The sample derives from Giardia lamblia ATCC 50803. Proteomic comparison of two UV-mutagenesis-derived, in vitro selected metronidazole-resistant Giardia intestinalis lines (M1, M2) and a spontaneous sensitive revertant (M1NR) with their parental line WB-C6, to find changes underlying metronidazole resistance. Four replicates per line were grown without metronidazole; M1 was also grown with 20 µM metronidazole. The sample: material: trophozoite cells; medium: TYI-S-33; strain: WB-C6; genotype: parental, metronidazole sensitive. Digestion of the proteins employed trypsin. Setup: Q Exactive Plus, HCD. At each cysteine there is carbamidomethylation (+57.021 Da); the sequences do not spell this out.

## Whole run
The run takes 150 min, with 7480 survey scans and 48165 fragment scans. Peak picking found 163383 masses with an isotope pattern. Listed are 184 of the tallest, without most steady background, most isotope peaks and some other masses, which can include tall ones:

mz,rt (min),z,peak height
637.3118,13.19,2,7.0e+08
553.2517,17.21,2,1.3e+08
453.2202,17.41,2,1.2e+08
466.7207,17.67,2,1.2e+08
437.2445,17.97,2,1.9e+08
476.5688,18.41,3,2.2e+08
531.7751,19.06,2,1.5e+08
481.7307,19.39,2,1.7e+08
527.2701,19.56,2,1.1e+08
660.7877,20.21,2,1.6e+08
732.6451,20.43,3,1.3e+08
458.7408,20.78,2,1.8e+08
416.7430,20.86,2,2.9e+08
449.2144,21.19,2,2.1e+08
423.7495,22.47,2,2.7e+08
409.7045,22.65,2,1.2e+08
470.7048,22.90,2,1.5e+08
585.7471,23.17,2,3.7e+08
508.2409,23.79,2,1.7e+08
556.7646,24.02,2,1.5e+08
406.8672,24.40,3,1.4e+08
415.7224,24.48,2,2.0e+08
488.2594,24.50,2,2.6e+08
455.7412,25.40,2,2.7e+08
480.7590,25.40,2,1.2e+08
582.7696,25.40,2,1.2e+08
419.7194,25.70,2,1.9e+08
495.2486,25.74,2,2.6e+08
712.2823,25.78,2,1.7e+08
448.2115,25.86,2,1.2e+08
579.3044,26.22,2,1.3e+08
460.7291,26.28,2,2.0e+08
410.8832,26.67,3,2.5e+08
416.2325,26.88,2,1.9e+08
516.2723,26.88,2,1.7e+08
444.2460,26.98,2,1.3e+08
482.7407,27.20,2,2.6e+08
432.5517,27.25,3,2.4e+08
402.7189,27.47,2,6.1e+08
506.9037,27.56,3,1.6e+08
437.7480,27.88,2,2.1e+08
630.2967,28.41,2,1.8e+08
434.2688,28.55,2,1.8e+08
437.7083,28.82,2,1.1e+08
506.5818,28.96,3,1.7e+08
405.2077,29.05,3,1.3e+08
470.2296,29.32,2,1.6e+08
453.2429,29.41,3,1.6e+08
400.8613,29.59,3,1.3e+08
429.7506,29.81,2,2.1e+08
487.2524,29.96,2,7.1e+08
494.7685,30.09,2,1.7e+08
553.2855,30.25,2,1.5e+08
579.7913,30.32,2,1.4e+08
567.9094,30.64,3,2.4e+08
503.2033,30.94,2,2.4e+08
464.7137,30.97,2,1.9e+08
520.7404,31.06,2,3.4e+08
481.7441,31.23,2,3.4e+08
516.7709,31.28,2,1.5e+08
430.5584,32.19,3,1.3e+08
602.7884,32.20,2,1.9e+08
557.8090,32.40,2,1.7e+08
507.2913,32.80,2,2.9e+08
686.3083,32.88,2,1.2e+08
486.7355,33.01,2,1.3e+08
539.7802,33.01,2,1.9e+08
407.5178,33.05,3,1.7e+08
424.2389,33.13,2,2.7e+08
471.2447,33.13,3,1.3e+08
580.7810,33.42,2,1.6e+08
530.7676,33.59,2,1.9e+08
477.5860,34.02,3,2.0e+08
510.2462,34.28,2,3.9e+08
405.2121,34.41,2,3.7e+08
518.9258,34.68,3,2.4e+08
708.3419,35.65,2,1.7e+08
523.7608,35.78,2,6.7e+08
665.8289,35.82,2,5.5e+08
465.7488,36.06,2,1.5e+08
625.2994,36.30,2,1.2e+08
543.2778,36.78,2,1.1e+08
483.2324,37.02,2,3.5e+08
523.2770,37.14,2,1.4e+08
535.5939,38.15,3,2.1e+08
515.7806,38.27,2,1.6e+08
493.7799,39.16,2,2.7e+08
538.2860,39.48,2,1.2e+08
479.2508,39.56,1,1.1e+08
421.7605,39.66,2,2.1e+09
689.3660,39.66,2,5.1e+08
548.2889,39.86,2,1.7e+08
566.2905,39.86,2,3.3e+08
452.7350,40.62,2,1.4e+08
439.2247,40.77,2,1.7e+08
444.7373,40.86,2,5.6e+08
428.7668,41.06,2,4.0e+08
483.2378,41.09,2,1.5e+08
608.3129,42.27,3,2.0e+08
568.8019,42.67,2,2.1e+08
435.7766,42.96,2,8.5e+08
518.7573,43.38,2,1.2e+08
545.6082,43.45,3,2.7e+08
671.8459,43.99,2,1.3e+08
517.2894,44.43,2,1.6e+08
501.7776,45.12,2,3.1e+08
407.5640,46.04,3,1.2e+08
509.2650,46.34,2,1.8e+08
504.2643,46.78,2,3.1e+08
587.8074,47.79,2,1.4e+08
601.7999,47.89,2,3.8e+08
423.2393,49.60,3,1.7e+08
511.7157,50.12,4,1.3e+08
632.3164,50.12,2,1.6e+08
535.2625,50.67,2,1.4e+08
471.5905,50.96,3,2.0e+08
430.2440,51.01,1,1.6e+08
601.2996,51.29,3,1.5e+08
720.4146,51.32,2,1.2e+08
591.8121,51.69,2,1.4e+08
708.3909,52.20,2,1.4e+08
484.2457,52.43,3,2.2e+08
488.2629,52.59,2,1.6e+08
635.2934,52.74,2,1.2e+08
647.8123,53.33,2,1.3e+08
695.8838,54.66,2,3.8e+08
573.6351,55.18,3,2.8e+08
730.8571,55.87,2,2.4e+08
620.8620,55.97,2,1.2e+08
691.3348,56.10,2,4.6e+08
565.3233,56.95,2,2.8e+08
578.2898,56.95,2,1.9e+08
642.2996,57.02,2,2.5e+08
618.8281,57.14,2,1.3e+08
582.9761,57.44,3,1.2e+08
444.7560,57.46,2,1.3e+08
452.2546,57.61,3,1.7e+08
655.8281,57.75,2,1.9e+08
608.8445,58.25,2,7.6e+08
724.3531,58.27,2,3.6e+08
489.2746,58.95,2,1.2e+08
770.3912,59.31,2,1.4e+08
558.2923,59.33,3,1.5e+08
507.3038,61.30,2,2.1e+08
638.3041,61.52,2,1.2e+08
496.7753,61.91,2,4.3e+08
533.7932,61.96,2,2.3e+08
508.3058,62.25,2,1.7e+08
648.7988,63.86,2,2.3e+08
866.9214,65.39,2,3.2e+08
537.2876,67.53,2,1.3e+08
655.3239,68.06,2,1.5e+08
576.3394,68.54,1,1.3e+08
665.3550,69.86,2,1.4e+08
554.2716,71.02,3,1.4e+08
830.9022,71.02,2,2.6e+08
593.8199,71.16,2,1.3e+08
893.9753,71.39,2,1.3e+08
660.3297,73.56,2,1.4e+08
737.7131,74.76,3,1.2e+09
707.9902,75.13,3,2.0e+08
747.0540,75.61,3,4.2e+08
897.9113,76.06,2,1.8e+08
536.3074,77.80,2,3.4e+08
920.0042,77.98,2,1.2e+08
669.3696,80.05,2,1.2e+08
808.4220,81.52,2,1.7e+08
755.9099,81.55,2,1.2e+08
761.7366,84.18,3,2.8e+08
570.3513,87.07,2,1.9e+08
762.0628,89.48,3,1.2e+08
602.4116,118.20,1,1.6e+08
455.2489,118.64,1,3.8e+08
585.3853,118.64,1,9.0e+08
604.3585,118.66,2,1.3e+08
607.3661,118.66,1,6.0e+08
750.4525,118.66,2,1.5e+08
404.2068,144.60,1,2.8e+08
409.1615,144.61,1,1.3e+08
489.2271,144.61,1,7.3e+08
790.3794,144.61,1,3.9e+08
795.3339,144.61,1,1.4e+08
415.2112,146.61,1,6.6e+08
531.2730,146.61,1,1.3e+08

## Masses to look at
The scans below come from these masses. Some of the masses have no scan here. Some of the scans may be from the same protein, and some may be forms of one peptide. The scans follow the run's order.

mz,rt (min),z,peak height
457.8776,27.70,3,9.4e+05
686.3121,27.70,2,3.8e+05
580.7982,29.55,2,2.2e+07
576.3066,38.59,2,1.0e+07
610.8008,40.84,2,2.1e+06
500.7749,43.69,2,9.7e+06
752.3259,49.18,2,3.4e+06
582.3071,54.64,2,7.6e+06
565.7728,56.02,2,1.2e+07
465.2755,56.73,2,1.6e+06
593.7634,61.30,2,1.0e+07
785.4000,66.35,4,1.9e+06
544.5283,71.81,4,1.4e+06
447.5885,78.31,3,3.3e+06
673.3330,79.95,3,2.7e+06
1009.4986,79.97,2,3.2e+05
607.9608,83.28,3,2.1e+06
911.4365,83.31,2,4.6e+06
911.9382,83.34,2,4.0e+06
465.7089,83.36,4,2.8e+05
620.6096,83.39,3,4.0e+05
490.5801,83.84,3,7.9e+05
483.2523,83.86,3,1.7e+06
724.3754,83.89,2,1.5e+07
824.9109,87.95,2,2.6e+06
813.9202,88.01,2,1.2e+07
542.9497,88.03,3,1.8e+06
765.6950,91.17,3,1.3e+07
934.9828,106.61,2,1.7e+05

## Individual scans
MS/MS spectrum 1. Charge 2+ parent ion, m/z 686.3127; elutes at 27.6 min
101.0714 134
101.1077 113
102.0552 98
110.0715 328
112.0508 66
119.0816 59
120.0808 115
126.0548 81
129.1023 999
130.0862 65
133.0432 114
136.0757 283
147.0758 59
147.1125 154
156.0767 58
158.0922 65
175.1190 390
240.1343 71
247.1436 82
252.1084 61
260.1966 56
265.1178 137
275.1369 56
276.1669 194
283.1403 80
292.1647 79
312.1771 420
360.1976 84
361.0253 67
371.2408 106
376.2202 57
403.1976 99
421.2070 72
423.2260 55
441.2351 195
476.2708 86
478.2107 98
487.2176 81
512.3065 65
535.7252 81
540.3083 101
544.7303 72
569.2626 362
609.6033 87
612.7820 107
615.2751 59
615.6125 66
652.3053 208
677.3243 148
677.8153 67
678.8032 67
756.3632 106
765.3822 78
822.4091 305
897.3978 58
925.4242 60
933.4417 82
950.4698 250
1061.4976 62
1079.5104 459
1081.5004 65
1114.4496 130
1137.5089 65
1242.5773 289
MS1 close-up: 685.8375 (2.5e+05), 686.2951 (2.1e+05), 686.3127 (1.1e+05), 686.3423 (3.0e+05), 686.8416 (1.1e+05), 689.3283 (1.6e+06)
Call: FSPDDKYSEQR
P(correct): 90%
Peak labels:
mz,ion
175.1190,y1
925.4242,y7
1137.5089,y9
569.2626,y9++
612.7820,y10++
158.0922,y1-NH3
101.0714,imm(Q)
101.1077,imm(K)
102.0552,imm(E)
120.0808,imm(F)
136.0757,imm(Y)

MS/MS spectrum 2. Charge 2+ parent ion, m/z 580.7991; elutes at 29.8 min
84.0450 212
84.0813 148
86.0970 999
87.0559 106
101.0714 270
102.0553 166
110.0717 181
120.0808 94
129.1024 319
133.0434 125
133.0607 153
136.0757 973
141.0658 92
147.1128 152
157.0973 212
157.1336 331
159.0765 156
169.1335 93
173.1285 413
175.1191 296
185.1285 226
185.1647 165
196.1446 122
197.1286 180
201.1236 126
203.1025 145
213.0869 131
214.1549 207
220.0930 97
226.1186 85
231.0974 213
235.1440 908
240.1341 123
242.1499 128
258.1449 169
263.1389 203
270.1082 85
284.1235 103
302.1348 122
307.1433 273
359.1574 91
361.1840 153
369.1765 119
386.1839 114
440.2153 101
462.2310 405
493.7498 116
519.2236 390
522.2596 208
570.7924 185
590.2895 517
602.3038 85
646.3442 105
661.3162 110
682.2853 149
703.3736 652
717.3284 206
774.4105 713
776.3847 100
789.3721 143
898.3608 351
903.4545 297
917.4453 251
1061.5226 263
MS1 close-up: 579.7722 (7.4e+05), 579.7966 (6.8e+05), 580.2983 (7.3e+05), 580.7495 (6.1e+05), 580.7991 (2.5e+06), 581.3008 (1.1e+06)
Call: VGTEALQTGER
P(correct): 99%
Peak labels:
mz,ion
175.1191,y1
361.1840,y3
462.2310,y4
590.2895,y5
703.3736,y6
774.4105,y7
903.4545,y8
1061.5226,y10
157.0973,b2
258.1449,b3
493.7498,y9-H2O++
522.2596,y10-H2O++
240.1341,b3-H2O
369.1765,b4-H2O
440.2153,b5-H2O
129.1024,a2
284.1235,TEA-H2O internal
302.1348,TEA internal
359.1574,GTEA internal
84.0450,imm(E-H2O)
86.0970,imm(L/I)
101.0714,imm(Q)
102.0553,imm(E)

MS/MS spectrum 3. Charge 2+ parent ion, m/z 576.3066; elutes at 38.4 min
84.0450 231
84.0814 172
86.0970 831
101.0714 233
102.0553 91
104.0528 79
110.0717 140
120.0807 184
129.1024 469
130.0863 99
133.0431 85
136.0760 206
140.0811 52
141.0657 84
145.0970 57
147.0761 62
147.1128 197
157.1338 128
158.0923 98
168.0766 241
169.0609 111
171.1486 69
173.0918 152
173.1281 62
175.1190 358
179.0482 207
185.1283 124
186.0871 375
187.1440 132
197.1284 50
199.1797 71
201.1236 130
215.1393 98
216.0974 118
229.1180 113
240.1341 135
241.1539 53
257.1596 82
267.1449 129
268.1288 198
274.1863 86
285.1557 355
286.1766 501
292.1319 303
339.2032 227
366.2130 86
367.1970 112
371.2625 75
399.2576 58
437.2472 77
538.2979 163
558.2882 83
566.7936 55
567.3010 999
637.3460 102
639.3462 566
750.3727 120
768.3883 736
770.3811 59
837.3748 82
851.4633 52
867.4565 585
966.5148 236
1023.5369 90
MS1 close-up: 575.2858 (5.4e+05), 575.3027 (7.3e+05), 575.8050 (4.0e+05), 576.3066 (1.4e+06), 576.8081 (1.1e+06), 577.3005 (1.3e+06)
Call: QGVVETTYVR
P(correct): 99%
Peak labels:
mz,ion
175.1190,y1
274.1863,y2
437.2472,y3
538.2979,y4
639.3462,y5
768.3883,y6
867.4565,y7
1023.5369,y9
186.0871,b2
285.1557,b3
750.3727,y6-H2O
168.0766,b2-H2O
169.0609,b2-NH3
267.1449,b3-H2O
268.1288,b3-NH3
366.2130,b4-H2O
367.1970,b4-NH3
101.0714,a1
158.0923,a2
257.1596,a3
567.3010,p-H2O++
201.1236,VE-CO internal
229.1180,VE internal
84.0450,imm(E-H2O)
102.0553,imm(E)
136.0760,imm(Y)

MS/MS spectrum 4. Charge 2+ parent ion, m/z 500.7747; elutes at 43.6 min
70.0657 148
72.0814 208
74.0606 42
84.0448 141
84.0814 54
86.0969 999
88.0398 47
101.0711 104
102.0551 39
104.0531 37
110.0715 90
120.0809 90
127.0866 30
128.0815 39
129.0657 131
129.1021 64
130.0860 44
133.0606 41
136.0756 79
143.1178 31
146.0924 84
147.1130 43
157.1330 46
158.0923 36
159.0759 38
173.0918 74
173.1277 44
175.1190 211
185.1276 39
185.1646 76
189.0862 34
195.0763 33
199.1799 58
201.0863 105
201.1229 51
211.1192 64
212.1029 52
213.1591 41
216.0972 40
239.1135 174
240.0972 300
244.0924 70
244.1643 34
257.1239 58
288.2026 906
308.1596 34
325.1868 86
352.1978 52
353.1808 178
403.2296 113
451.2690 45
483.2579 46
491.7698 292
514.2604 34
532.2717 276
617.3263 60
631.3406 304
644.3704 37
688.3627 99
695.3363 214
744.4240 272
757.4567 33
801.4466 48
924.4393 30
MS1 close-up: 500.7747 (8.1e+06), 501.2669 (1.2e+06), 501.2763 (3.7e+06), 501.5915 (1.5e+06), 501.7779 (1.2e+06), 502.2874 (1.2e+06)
Call: QQLVEDLR
P(correct): 99%
Peak labels:
mz,ion
175.1190,y1
288.2026,y2
403.2296,y3
532.2717,y4
631.3406,y5
744.4240,y6
257.1239,b2
158.0923,y1-NH3
514.2604,y4-H2O
239.1135,b2-H2O
240.0972,b2-NH3
352.1978,b3-H2O
353.1808,b3-NH3
451.2690,b4-H2O
695.3363,b6-H2O
101.0711,a1
491.7698,p-H2O++
185.1646,LV-CO internal
213.1591,LV internal
72.0814,imm(V)
84.0448,imm(E-H2O)
86.0969,imm(L/I)
88.0398,imm(D)
102.0551,imm(E)

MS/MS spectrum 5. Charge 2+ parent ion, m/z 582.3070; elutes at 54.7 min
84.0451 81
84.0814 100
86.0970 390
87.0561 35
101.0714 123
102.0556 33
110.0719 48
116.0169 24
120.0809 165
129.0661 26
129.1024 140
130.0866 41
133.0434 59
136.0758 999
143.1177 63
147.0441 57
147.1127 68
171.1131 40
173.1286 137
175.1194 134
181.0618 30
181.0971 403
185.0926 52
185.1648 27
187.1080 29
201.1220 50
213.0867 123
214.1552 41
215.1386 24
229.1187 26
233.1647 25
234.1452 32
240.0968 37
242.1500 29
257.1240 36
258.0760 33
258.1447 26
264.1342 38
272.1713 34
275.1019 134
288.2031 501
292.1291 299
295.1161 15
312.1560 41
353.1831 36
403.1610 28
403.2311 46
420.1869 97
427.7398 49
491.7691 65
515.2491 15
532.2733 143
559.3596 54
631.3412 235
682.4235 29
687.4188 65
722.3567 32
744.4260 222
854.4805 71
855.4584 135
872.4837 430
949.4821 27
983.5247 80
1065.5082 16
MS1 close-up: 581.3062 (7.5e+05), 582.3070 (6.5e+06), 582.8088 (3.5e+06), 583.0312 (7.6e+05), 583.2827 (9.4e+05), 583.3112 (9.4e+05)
Relative to scan 4, this peptide measures about 163.06 Da heavier. The peaks in common include scan 4's y1, y2, y3, y4, y5 and y6. Shifted by that mass: that scan's b2 to 420.1869 (b3 here).
Call: YQQLVEDLR
P(correct): 99%
Peak labels:
mz,ion
175.1194,y1
288.2031,y2
403.2311,y3
532.2733,y4
631.3412,y5
744.4260,y6
872.4837,y7
292.1291,b2
420.1869,b3
515.2491,y4-NH3
854.4805,y7-H2O
855.4584,y7-NH3
427.7398,y7-H2O++
983.5247,y8-NH3
491.7691,y8-H2O++
275.1019,b2-NH3
403.1610,b3-NH3
264.1342,a2
201.1220,VE-CO internal
214.1552,QL-CO internal
229.1187,VE internal
242.1500,QL internal
257.1240,QQ internal
84.0451,imm(E-H2O)
86.0970,imm(L/I)
101.0714,imm(Q)
102.0556,imm(E)
136.0758,imm(Y)

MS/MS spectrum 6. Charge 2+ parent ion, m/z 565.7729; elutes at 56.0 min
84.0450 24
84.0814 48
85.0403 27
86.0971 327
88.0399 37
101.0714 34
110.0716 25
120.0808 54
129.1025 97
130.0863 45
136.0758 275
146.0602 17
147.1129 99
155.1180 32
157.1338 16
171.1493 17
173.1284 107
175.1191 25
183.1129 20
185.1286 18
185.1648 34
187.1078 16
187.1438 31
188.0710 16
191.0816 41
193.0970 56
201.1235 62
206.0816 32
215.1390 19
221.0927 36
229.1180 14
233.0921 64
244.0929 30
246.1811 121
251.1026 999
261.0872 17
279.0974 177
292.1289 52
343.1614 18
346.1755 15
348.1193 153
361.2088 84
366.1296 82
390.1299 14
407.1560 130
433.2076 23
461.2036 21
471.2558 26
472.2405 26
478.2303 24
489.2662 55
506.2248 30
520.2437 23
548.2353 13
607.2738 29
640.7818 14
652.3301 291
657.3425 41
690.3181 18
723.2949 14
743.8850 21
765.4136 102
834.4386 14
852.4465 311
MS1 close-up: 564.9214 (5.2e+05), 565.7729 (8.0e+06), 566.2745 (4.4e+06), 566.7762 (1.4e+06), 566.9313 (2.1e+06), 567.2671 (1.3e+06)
Call: DYSIYQDVK
P(correct): 99%
Peak labels:
mz,ion
147.1129,y1
246.1811,y2
361.2088,y3
489.2662,y4
652.3301,y5
765.4136,y6
852.4465,y7
279.0974,b2
366.1296,b3
129.1025,y1-H2O
130.0863,y1-NH3
471.2558,y4-H2O
472.2405,y4-NH3
834.4386,y7-H2O
261.0872,b2-H2O
348.1193,b3-H2O
461.2036,b4-H2O
88.0399,a1
251.1026,a2
173.1284,SI-CO internal
183.1129,SI-H2O internal
201.1235,SI internal
244.0929,QD internal
292.1289,YQ internal
343.1614,QDV internal
407.1560,YQD internal
506.2248,YQDV internal
520.2437,IYQD internal
84.0450,imm(Q-NH3)
84.0814,imm(K-NH3)
86.0971,imm(L/I)
101.0714,imm(Q)
136.0758,imm(Y)

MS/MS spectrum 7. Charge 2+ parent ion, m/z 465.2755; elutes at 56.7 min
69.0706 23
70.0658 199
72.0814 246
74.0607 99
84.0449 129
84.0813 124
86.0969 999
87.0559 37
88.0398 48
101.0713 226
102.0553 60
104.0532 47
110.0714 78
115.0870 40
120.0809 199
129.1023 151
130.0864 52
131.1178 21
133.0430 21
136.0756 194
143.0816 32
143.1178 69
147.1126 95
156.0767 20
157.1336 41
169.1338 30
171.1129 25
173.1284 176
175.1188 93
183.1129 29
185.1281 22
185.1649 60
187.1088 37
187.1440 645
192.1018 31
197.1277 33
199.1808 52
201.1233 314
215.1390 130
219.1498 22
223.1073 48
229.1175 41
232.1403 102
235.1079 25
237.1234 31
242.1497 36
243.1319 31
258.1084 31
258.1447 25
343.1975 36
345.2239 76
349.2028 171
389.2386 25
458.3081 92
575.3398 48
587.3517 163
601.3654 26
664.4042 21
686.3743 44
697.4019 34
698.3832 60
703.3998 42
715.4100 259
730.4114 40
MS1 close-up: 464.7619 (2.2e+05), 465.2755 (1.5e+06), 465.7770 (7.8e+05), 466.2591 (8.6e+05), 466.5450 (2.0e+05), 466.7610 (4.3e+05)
Call: TLQELIGR
P(correct): 99%
Peak labels:
mz,ion
175.1188,y1
232.1403,y2
345.2239,y3
458.3081,y4
587.3517,y5
715.4100,y6
215.1390,b2
343.1975,b3
697.4019,y6-H2O
698.3832,y6-NH3
349.2028,y6-H2O++
197.1277,b2-H2O
74.0607,a1
187.1440,a2
143.1178,IG-CO internal
171.1129,IG internal
242.1497,LQ internal
243.1319,EL internal
258.1084,QE internal
84.0449,imm(E-H2O)
86.0969,imm(L/I)
101.0713,imm(Q)
102.0553,imm(E)

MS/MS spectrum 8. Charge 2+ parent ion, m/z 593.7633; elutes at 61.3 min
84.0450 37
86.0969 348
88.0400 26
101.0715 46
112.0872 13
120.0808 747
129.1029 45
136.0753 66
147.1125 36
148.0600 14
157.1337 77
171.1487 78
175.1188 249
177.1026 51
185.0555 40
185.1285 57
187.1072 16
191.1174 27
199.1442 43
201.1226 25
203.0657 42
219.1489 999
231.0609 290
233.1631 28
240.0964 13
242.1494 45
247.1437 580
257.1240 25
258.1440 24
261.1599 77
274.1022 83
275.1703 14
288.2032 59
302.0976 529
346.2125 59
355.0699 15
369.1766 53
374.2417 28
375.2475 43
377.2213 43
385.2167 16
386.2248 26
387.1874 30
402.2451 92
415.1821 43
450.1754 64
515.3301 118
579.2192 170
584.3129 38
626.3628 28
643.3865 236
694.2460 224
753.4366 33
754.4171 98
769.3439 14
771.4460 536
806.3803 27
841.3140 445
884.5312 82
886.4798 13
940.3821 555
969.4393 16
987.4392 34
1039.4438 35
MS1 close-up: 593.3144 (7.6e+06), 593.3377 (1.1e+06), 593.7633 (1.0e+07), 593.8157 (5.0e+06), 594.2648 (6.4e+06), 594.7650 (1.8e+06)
Call: FVVFDECDR
P(correct): 99%
Peak labels:
mz,ion
175.1188,y1
450.1754,y3
579.2192,y4
694.2460,y5
841.3140,y6
940.3821,y7
1039.4438,y8
247.1437,b2
346.2125,b3
219.1489,a2
171.1487,VV-CO internal
199.1442,VV internal
84.0450,imm(E-H2O)
88.0400,imm(D)
112.0872,imm(R-NH3)
120.0808,imm(F)

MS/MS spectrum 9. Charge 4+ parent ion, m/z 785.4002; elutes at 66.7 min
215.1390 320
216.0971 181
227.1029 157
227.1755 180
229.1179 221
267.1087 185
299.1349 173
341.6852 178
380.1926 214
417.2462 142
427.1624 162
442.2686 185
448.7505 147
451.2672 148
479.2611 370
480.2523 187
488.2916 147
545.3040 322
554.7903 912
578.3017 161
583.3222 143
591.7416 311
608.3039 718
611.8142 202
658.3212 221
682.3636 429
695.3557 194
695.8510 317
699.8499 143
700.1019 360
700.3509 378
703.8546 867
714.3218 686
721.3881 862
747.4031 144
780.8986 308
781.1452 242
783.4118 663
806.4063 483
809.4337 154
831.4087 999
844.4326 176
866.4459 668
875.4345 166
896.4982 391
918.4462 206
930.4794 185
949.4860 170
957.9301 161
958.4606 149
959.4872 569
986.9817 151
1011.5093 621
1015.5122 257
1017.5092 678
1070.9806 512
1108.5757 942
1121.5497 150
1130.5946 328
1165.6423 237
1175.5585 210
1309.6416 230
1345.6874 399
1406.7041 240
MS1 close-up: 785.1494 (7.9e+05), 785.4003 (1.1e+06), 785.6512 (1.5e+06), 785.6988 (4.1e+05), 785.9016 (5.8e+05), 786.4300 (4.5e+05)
Call: DILHELPPIHHSVQDPSNPDITHQIER isolated at M+1
P(correct): 99%
Peak labels:
mz,ion
417.2462,y3
545.3040,y4
682.3636,y5
341.6852,y5++
783.4118,y6
896.4982,y7
448.7505,y7++
1108.5757,y9
554.7903,y9++
611.8142,y10++
1309.6416,y11
1406.7041,y12
703.8546,y12++
918.4462,y16++
986.9817,y17++
658.3212,y17+++
806.4063,y21+++
699.8499,y24++++
229.1179,b2
479.2611,b4
608.3039,b5
721.3881,b6
1165.6423,b10
583.3222,b10++
866.4459,b15++
1015.5122,b18++
1121.5497,b20++
949.4860,b17-H2O++
451.2672,a4
780.8986,p-NH3++++
215.1390,IT internal
227.1755,IL internal
267.1087,HE internal
299.1349,PSN internal
380.1926,LHE internal
700.1019,y24++++ iso1
700.3509,y24++++ iso2
781.1452,p-NH3++++ iso1

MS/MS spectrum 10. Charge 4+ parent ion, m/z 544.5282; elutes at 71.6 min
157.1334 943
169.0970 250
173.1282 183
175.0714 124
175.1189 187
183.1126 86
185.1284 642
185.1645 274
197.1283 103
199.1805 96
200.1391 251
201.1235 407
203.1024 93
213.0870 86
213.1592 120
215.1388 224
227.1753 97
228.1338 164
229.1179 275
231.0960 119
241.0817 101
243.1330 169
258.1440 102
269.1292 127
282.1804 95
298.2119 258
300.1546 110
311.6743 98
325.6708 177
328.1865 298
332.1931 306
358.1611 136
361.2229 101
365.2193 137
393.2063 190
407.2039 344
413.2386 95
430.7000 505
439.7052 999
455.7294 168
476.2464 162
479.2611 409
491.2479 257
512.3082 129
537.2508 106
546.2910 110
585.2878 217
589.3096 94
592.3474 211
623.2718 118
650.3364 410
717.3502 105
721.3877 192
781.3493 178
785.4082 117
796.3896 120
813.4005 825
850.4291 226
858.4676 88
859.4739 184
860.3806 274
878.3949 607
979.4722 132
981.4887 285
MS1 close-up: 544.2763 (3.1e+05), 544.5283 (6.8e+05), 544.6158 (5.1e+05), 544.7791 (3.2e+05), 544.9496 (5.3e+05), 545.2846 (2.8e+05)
Call: RHENLYPALTEEELFGQK isolated at M+1
P(correct): 99%
Peak labels:
mz,ion
332.1931,y3
479.2611,y4
592.3474,y5
721.3877,y6
850.4291,y7
979.4722,y8
537.2508,b4
269.1292,b4++
650.3364,b5
325.6708,b5++
813.4005,b6
407.2039,b6++
455.7294,b7++
981.4887,b8
491.2479,b8++
258.1440,y2-NH3
203.1024,b3-H2O++
589.3096,b10-H2O++
785.4082,a6
282.1804,PAL internal

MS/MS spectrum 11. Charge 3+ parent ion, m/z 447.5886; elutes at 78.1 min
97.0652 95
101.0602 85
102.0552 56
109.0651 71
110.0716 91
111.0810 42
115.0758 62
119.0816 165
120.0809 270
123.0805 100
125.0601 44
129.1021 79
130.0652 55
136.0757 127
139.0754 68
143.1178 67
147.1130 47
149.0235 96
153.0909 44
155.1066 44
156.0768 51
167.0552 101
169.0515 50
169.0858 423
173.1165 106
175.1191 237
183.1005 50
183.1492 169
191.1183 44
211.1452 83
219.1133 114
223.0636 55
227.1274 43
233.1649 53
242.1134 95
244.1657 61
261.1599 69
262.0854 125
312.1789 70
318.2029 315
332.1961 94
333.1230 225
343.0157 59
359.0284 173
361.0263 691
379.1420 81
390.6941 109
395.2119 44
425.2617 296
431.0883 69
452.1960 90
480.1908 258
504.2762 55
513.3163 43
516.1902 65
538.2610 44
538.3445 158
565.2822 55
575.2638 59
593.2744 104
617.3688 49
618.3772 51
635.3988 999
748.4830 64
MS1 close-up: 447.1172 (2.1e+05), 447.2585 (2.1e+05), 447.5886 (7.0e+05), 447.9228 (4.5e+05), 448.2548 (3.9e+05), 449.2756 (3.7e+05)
Call: TCAFIIPILHR
P(correct): 99%
Peak labels:
mz,ion
175.1191,y1
312.1789,y2
425.2617,y3
538.3445,y4
635.3988,y5
318.2029,y5++
748.4830,y6
262.0854,b2
333.1230,b3
480.1908,b4
593.2744,b5
261.1599,y4-NH3++
618.3772,y5-NH3
575.2638,b5-H2O
452.1960,a4
565.2822,a5
183.1492,IP-CO internal
191.1183,AF-CO internal
211.1452,IP internal
219.1133,AF internal
332.1961,AFI internal
379.1420,CAF internal
110.0716,imm(H)
120.0809,imm(F)

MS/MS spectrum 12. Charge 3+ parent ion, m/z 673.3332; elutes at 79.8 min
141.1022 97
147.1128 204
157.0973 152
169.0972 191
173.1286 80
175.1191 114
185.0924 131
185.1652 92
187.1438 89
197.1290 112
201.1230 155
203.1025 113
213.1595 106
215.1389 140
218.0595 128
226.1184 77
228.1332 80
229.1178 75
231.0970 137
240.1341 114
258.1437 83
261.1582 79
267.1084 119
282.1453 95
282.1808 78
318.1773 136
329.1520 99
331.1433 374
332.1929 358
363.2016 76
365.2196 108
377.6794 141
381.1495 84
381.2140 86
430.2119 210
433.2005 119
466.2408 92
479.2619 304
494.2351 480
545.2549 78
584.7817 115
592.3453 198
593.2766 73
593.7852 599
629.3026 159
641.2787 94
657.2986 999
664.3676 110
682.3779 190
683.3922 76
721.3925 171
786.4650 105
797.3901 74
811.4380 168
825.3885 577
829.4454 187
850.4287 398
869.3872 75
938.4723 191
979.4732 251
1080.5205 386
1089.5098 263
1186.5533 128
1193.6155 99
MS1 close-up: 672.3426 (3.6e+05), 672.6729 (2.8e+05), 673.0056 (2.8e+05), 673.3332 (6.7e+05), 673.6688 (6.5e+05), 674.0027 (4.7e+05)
Call: HENLYPALTEEELFGQK
P(correct): 99%
Peak labels:
mz,ion
147.1128,y1
332.1929,y3
479.2619,y4
240.1341,y4++
592.3453,y5
721.3925,y6
850.4287,y7
979.4732,y8
1080.5205,y9
267.1084,b2
381.1495,b3
494.2351,b4
657.2986,b5
329.1520,b5++
377.6794,b6++
825.3885,b7
938.4723,b8
584.7817,b10++
258.1437,y2-NH3
466.2408,a4
629.3026,a5
797.3901,a7
141.1022,PA-CO internal
169.0972,PA internal
187.1438,LT-CO internal
197.1290,LT-H2O internal
203.1025,TE-CO internal
215.1389,LT internal
228.1332,NL internal
231.0970,TE internal
261.1582,LF internal
282.1808,PAL internal

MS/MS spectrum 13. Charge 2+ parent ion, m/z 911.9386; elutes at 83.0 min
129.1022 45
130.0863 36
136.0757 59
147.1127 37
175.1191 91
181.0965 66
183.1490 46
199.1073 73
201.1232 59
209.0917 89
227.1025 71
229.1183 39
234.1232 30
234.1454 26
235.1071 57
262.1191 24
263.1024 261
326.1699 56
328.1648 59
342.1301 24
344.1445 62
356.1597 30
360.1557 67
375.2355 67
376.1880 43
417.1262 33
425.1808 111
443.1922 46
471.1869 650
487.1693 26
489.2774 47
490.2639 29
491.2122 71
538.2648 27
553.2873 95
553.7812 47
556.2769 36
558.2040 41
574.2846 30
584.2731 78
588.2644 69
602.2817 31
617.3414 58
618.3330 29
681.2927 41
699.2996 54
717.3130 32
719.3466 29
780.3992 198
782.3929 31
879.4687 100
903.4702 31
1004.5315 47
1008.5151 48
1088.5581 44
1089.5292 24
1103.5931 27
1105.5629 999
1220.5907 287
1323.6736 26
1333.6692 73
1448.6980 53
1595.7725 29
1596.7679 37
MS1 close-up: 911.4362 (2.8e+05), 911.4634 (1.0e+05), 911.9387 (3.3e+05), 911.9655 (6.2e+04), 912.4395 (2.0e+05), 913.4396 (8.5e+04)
Call: EPFDLDPEVYQNTVR isolated at M+1
P(correct): 99%
Peak labels:
mz,ion
175.1191,y1
375.2355,y3
489.2774,y4
617.3414,y5
780.3992,y6
879.4687,y7
1008.5151,y8
1105.5629,y9
553.2873,y9++
1220.5907,y10
1333.6692,y11
1448.6980,y12
1595.7725,y13
227.1025,b2
602.2817,b5
717.3130,b6
209.0917,b2-H2O
356.1597,b3-H2O
471.1869,b4-H2O
584.2731,b5-H2O
699.2996,b6-H2O
199.1073,a2
574.2846,a5
201.1232,TV internal
229.1183,DL internal
235.1071,FD-CO internal
263.1024,FD internal
326.1699,LDP internal
342.1301,DPE internal
344.1445,DLD internal
360.1557,PFD internal
376.1880,FDL internal
491.2122,FDLD internal
588.2644,PFDLD internal
136.0757,imm(Y)
1596.7679,y13 iso1

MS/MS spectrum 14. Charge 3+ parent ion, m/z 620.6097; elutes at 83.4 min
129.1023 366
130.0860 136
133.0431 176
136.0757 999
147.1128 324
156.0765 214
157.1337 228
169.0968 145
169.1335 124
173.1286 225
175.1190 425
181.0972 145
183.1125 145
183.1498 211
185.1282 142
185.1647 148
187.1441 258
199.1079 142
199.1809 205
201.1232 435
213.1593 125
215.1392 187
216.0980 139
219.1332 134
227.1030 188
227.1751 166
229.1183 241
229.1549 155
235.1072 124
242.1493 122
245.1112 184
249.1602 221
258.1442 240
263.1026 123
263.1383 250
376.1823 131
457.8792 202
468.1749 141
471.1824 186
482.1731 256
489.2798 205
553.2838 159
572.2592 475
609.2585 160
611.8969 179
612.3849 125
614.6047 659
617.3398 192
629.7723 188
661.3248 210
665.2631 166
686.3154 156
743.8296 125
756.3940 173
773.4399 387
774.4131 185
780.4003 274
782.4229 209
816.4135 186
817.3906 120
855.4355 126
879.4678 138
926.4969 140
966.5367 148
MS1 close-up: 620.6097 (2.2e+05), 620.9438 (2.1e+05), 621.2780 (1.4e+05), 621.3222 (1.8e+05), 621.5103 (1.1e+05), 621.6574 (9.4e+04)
Call: EPFDLDPEVYQNTVR + a calcium ion in place of two protons (+37.947 Da) (site open)
P(correct): 90%
Peak labels:
mz,ion
175.1190,y1
489.2798,y4
617.3398,y5
780.4003,y6
879.4678,y7
572.2592,y9++
629.7723,y10++
686.3154,y11++
743.8296,y12++
227.1030,b2
199.1079,a2
614.6047,p-H2O+++
136.0757,imm(Y)

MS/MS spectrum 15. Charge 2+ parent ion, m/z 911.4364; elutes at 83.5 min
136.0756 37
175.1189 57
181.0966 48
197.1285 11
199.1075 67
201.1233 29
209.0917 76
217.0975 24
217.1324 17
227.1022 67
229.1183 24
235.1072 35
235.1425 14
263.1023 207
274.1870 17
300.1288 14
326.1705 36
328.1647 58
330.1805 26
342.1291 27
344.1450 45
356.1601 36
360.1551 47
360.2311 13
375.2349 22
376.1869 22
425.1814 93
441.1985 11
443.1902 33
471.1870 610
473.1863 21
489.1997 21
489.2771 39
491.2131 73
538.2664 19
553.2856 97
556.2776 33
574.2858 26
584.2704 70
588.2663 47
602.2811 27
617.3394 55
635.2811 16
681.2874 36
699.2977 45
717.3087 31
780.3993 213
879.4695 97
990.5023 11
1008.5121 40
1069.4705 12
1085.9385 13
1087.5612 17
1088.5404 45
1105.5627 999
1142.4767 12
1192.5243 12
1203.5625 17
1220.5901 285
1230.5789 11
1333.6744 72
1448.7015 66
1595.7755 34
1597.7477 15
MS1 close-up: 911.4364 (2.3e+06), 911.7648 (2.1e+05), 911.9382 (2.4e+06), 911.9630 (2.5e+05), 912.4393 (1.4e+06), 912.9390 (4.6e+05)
Against scan 14, this peptide measures about 37.95 Da lighter. The peaks in common include that scan's b2, y1, y4, y5, y6 and y7. Moved by the same mass, divided by the ion's charge: scan 14's y9++ to 553.2856.
Call: EPFDLDPEVYQNTVR
P(correct): 99%
Peak labels:
mz,ion
175.1189,y1
274.1870,y2
375.2349,y3
489.2771,y4
617.3394,y5
780.3993,y6
879.4695,y7
1008.5121,y8
1105.5627,y9
553.2856,y9++
1220.5901,y10
1333.6744,y11
1448.7015,y12
1595.7755,y13
227.1022,b2
489.1997,b4
602.2811,b5
717.3087,b6
990.5023,y8-H2O
1087.5612,y9-H2O
1088.5404,y9-NH3
1203.5625,y10-NH3
209.0917,b2-H2O
356.1601,b3-H2O
471.1870,b4-H2O
584.2704,b5-H2O
699.2977,b6-H2O
199.1075,a2
574.2858,a5
201.1233,TV internal
229.1183,DL internal
235.1072,FD-CO internal
263.1023,FD internal
326.1705,LDP internal
342.1291,DPE internal
344.1450,DLD internal
360.1551,PFD internal
376.1869,FDL internal
441.1985,DLDP internal
491.2131,FDLD internal
588.2663,PFDLD internal
136.0756,imm(Y)

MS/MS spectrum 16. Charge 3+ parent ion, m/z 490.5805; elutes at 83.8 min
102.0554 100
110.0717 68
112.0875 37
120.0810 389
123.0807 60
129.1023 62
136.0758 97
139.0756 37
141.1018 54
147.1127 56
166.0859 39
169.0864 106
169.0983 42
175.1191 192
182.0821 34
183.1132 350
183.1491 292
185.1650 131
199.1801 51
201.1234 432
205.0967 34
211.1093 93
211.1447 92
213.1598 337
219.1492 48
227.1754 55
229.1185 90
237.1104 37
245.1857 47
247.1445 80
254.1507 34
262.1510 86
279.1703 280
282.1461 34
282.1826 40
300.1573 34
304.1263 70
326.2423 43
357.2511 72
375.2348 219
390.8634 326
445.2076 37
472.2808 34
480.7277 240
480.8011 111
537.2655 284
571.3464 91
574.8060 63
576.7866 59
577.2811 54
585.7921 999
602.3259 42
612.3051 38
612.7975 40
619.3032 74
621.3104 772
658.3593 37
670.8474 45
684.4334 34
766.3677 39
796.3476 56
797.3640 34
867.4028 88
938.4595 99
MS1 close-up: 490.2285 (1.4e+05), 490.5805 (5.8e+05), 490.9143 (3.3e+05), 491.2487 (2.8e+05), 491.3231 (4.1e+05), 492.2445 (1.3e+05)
Call: no peptide assigned

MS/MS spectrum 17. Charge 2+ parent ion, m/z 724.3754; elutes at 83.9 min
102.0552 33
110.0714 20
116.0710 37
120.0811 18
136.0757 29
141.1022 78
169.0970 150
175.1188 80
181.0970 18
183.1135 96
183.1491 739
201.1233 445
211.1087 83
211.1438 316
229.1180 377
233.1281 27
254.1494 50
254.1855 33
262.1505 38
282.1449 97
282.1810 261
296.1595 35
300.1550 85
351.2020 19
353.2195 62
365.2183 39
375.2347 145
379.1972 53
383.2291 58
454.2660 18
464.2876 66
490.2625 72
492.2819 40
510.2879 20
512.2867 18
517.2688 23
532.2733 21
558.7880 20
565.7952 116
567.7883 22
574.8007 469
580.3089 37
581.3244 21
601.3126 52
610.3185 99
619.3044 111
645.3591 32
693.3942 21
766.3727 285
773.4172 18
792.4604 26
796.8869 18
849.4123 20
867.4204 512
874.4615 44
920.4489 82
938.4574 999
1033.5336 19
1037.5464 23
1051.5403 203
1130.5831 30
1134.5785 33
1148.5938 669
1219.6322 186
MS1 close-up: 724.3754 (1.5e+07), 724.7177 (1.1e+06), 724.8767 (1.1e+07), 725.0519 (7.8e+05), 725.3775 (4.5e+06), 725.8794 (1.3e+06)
Call: EVAPIATFEDLSR
P(correct): 99%
Peak labels:
mz,ion
175.1188,y1
262.1505,y2
375.2347,y3
490.2625,y4
619.3044,y5
766.3727,y6
867.4204,y7
938.4574,y8
1051.5403,y9
1148.5938,y10
574.8007,y10++
1219.6322,y11
610.3185,y11++
229.1180,b2
300.1550,b3
510.2879,b5
581.3244,b6
849.4123,y7-H2O
920.4489,y8-H2O
1033.5336,y9-H2O
517.2688,y9-H2O++
1130.5831,y10-H2O
565.7952,y10-H2O++
601.3126,y11-H2O++
211.1087,b2-H2O
282.1449,b3-H2O
379.1972,b4-H2O
492.2819,b5-H2O
102.0552,a1
201.1233,a2
141.1022,AP-CO internal
169.0970,AP internal
183.1491,PI-CO internal
211.1438,PI internal
282.1810,API internal
353.2195,APIA internal
383.2291,PIAT internal
120.0811,imm(F)

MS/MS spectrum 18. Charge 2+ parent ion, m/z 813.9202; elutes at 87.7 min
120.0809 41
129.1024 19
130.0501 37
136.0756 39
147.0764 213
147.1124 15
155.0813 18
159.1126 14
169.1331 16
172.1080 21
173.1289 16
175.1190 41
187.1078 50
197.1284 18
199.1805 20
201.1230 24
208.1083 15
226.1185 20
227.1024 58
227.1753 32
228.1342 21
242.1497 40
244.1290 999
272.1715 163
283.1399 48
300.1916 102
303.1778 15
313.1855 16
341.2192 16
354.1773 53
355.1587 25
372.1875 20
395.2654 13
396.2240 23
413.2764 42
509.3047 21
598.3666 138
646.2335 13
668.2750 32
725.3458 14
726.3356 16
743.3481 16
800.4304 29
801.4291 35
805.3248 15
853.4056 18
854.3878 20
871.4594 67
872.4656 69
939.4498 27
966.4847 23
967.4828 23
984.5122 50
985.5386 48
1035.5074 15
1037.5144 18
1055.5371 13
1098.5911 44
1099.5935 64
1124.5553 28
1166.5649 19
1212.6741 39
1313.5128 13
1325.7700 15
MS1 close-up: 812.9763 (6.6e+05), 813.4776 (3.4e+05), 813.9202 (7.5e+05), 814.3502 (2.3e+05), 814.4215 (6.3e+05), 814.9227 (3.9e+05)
Call: AGIATLDDNLASIQPQ
P(correct): 45%
Could also be: AGIATLDDNLASLQPQ, probability 45%
Mass alone cannot separate the I and L versions.
Peak labels for the leading candidate:
mz,ion
147.0764,y1
244.1290,y2
372.1875,y3
242.1497,b3
313.1855,b4
1055.5371,b11
130.0501,y1-NH3
226.1185,y2-H2O
227.1024,y2-NH3
354.1773,y3-H2O
355.1587,y3-NH3
396.2240,b5-H2O
509.3047,b6-H2O
853.4056,b9-H2O
854.3878,b9-NH3
966.4847,b10-H2O
1124.5553,b12-H2O
173.1289,SI-CO internal
201.1230,SI internal
228.1342,NL internal
967.4828,b10-H2O iso1

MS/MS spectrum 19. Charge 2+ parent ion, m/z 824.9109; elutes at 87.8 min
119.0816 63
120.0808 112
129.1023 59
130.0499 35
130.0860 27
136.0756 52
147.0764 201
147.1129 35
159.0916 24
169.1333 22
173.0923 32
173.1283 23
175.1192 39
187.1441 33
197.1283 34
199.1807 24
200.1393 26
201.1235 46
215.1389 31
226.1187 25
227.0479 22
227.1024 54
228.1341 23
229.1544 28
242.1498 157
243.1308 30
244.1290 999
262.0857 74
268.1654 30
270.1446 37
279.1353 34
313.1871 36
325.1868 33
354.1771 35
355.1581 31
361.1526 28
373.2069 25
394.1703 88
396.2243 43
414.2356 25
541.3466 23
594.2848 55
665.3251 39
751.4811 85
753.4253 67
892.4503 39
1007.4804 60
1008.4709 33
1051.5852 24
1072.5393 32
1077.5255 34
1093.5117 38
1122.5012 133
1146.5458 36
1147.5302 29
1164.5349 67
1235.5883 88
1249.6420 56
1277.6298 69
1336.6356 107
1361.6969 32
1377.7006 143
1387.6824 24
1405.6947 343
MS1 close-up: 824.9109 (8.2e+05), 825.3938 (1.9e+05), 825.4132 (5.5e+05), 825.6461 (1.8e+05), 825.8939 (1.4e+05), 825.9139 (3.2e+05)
Call: no confident match

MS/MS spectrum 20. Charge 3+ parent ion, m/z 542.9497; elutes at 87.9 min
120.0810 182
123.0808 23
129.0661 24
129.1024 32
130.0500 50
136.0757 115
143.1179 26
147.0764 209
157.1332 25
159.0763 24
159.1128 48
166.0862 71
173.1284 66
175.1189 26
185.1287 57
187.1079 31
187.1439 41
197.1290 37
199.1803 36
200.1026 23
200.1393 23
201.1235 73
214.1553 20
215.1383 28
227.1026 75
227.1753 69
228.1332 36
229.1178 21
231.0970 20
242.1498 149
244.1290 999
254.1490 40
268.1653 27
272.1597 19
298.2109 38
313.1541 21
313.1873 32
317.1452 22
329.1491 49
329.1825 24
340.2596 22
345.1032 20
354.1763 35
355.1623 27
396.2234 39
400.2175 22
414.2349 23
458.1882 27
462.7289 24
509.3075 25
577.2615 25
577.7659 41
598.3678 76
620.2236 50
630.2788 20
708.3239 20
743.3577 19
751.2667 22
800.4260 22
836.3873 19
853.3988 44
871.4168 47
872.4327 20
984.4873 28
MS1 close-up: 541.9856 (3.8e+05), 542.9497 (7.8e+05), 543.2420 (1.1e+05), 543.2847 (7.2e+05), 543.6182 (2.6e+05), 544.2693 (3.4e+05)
Call: AGIATLDDNLASIQPQ
P(correct): 50%
Could also be: AGIATLDDNLASLQPQ, probability 50%
Mass alone cannot separate the I and L versions.
Peak labels for the leading candidate:
mz,ion
147.0764,y1
244.1290,y2
129.0661,b2
242.1498,b3
313.1873,b4
414.2349,b5
871.4168,b9
130.0500,y1-NH3
227.1026,y2-NH3
354.1763,y3-H2O
355.1623,y3-NH3
396.2234,b5-H2O
509.3075,b6-H2O
853.3988,b9-H2O
214.1553,a3
157.1332,IA-CO internal
159.0763,AS internal
173.1284,SI-CO internal
185.1287,IA internal
187.1439,TL-CO internal
197.1290,TL-H2O internal
200.1393,NL-CO internal
201.1235,SI internal
215.1383,TL internal
228.1332,NL internal
229.1178,LD internal
254.1490,LAS-H2O internal
272.1597,LAS internal
329.1825,SIQ internal
345.1032,DDN internal
400.2175,ASIQ internal
458.1882,LDDN internal

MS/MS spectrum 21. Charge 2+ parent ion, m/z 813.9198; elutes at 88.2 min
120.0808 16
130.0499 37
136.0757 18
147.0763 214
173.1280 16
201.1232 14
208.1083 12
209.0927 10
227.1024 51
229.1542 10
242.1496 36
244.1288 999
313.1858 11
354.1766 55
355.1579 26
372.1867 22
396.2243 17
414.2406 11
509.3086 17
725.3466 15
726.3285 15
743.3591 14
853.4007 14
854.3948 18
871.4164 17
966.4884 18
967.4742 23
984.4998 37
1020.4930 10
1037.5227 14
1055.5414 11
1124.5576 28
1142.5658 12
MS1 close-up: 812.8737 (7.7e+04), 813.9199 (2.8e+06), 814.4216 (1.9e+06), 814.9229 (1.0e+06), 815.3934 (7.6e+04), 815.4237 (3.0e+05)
Call: AGIATLDDNLASIQPQ
P(correct): 50%
Could also be: AGIATLDDNLASLQPQ, probability 50%
Mass alone cannot separate the I and L versions.
Peak labels for the leading candidate:
mz,ion
147.0763,y1
244.1288,y2
372.1867,y3
242.1496,b3
313.1858,b4
871.4164,b9
984.4998,b10
1055.5414,b11
1142.5658,b12
130.0499,y1-NH3
227.1024,y2-NH3
354.1766,y3-H2O
355.1579,y3-NH3
396.2243,b5-H2O
509.3086,b6-H2O
853.4007,b9-H2O
854.3948,b9-NH3
966.4884,b10-H2O
967.4742,b10-NH3
1037.5227,b11-H2O
1124.5576,b12-H2O
173.1280,SI-CO internal
201.1232,SI internal

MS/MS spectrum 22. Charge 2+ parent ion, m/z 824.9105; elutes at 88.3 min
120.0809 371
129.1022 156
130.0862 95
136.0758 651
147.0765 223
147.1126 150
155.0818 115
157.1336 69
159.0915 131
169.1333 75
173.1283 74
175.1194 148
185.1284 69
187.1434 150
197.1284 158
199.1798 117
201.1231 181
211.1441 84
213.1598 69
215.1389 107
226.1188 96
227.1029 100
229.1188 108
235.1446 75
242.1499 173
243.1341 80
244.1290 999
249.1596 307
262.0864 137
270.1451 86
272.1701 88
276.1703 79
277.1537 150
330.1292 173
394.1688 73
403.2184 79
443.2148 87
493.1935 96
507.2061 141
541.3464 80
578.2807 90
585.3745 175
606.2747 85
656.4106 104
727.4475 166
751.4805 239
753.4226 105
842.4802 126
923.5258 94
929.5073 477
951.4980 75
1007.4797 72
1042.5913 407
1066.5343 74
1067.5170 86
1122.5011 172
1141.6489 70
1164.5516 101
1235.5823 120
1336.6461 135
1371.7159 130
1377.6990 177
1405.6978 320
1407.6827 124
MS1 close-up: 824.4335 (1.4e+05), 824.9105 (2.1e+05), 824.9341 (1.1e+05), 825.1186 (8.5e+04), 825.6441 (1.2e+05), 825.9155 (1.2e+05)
Call: AGIATLDDNLASIQPQ plus a sodium ion in place of a proton (+21.982 Da), site not determined
P(correct): 45%
Could also be: AGIATLDDNLASLQPQ with a sodium ion in place of a proton (+21.982 Da); the site is not settled, probability 45%
Mass alone cannot separate the I and L versions.
Peak labels for the leading candidate:
mz,ion
147.0765,y1
244.1290,y2
1007.4797,y9
1122.5011,y10
1235.5823,y11
1336.6461,y12
1407.6827,y13
242.1499,b3
1164.5516,b12
1405.6978,b14
226.1188,y2-H2O
227.1029,y2-NH3
1377.6990,a14

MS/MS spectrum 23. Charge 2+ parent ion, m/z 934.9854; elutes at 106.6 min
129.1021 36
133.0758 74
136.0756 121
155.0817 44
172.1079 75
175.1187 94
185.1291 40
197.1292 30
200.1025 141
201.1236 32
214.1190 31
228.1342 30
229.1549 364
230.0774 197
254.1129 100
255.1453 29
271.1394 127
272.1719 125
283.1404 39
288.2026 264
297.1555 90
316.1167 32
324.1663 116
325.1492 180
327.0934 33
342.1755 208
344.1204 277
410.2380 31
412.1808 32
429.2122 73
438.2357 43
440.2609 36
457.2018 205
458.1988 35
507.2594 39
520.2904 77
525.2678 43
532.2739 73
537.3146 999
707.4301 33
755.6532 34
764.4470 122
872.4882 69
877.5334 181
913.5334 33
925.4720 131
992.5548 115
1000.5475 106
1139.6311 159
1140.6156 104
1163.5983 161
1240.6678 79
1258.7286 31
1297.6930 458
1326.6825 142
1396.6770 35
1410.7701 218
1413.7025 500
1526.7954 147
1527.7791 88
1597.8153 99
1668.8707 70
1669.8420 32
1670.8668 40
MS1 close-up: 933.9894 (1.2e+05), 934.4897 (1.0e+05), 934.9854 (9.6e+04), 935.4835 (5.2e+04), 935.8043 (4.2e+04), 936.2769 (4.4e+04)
Call: QAAAISYYQQLVEDLR isolated at M+1
P(correct): 99%
Peak labels:
mz,ion
175.1187,y1
288.2026,y2
532.2739,y4
872.4882,y7
1000.5475,y8
1163.5983,y9
1326.6825,y10
1413.7025,y11
1526.7954,y12
1597.8153,y13
1668.8707,y14
200.1025,b2
271.1394,b3
342.1755,b4
1396.6770,y11-NH3
254.1129,b3-NH3
324.1663,b4-H2O
325.1492,b4-NH3
438.2357,b5-NH3
525.2678,b6-NH3
172.1079,a2
925.4720,p-H2O++
214.1190,AAA internal
136.0756,imm(Y)

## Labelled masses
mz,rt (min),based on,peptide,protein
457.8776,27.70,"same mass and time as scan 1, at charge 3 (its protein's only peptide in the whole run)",FSPDDKYSEQR,Ribosome biogenesis protein Nop10 (A8B6S0) (rests on one peptide)
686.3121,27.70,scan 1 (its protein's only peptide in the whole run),FSPDDKYSEQR,Ribosome biogenesis protein Nop10 (A8B6S0) (rests on one peptide)
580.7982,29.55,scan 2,VGTEALQTGER,RNA helicase (A8BQW1)
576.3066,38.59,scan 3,QGVVETTYVR,RNA helicase (A8BQW1)
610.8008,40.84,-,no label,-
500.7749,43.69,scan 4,QQLVEDLR,Axoneme-associated protein GASP-180 (A8BBT5)
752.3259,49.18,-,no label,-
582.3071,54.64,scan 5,YQQLVEDLR,Axoneme-associated protein GASP-180 (A8BBT5)
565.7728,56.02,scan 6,DYSIYQDVK,RNA helicase (A8BQW1)
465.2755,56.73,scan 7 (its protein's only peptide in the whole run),TLQELIGR,Uncharacterized protein (A8BXJ0) (rests on one peptide)
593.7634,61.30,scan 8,FVVFDECDR,RNA helicase (A8BQW1)
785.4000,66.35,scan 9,DILHELPPIHHSVQDPSNPDITHQIER isolated at M+1,RNA helicase (A8BQW1)
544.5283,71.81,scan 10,RHENLYPALTEEELFGQK isolated at M+1,RNA helicase (A8BQW1)
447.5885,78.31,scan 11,TCAFIIPILHR,RNA helicase (A8BQW1)
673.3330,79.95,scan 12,HENLYPALTEEELFGQK,RNA helicase (A8BQW1)
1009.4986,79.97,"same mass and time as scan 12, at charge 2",HENLYPALTEEELFGQK,RNA helicase (A8BQW1)
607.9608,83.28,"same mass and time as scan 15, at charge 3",EPFDLDPEVYQNTVR,RNA helicase (A8BQW1)
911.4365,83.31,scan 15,EPFDLDPEVYQNTVR,RNA helicase (A8BQW1)
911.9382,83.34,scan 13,EPFDLDPEVYQNTVR isolated at M+1,RNA helicase (A8BQW1)
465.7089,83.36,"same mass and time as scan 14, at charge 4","EPFDLDPEVYQNTVR, carrying a calcium ion in place of two protons (+37.947 Da) at an undetermined site",RNA helicase (A8BQW1)
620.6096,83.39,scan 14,"EPFDLDPEVYQNTVR, carrying a calcium ion in place of two protons (+37.947 Da) at an undetermined site",RNA helicase (A8BQW1)
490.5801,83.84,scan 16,no label,-
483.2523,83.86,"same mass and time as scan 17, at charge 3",EVAPIATFEDLSR,RNA helicase (A8BQW1)
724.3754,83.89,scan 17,EVAPIATFEDLSR,RNA helicase (A8BQW1)
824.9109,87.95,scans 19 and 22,"AGIATLDDNLASIQPQ and a sodium ion in place of a proton (+21.982 Da), position not fixed by the fragments (I or L uncertain)",Axoneme-associated protein GASP-180 (A8BBT5)
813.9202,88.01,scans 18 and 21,AGIATLDDNLASIQPQ (I or L uncertain),Axoneme-associated protein GASP-180 (A8BBT5)
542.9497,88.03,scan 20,AGIATLDDNLASIQPQ (I or L uncertain),Axoneme-associated protein GASP-180 (A8BBT5)
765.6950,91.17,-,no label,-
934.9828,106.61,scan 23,QAAAISYYQQLVEDLR isolated at M+1,Axoneme-associated protein GASP-180 (A8BBT5)

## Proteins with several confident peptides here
- Scans 2, 3, 6, 8, 9, 10, 11, 12, 13, 14, 15 and 17: 10 peptides of RNA helicase (GL50803_0015048, A8BQW1). These scans cover residues 70-107, 118-145, 179-189, 287-305 and 317-343 of its 656 residues.
- Scans 4, 5, 18, 20, 21, 22 and 23: 4 peptides of Axoneme-associated protein GASP-180 (GL50803_0016745, A8BBT5). These scans cover residues 1008-1039 of its 1039 residues.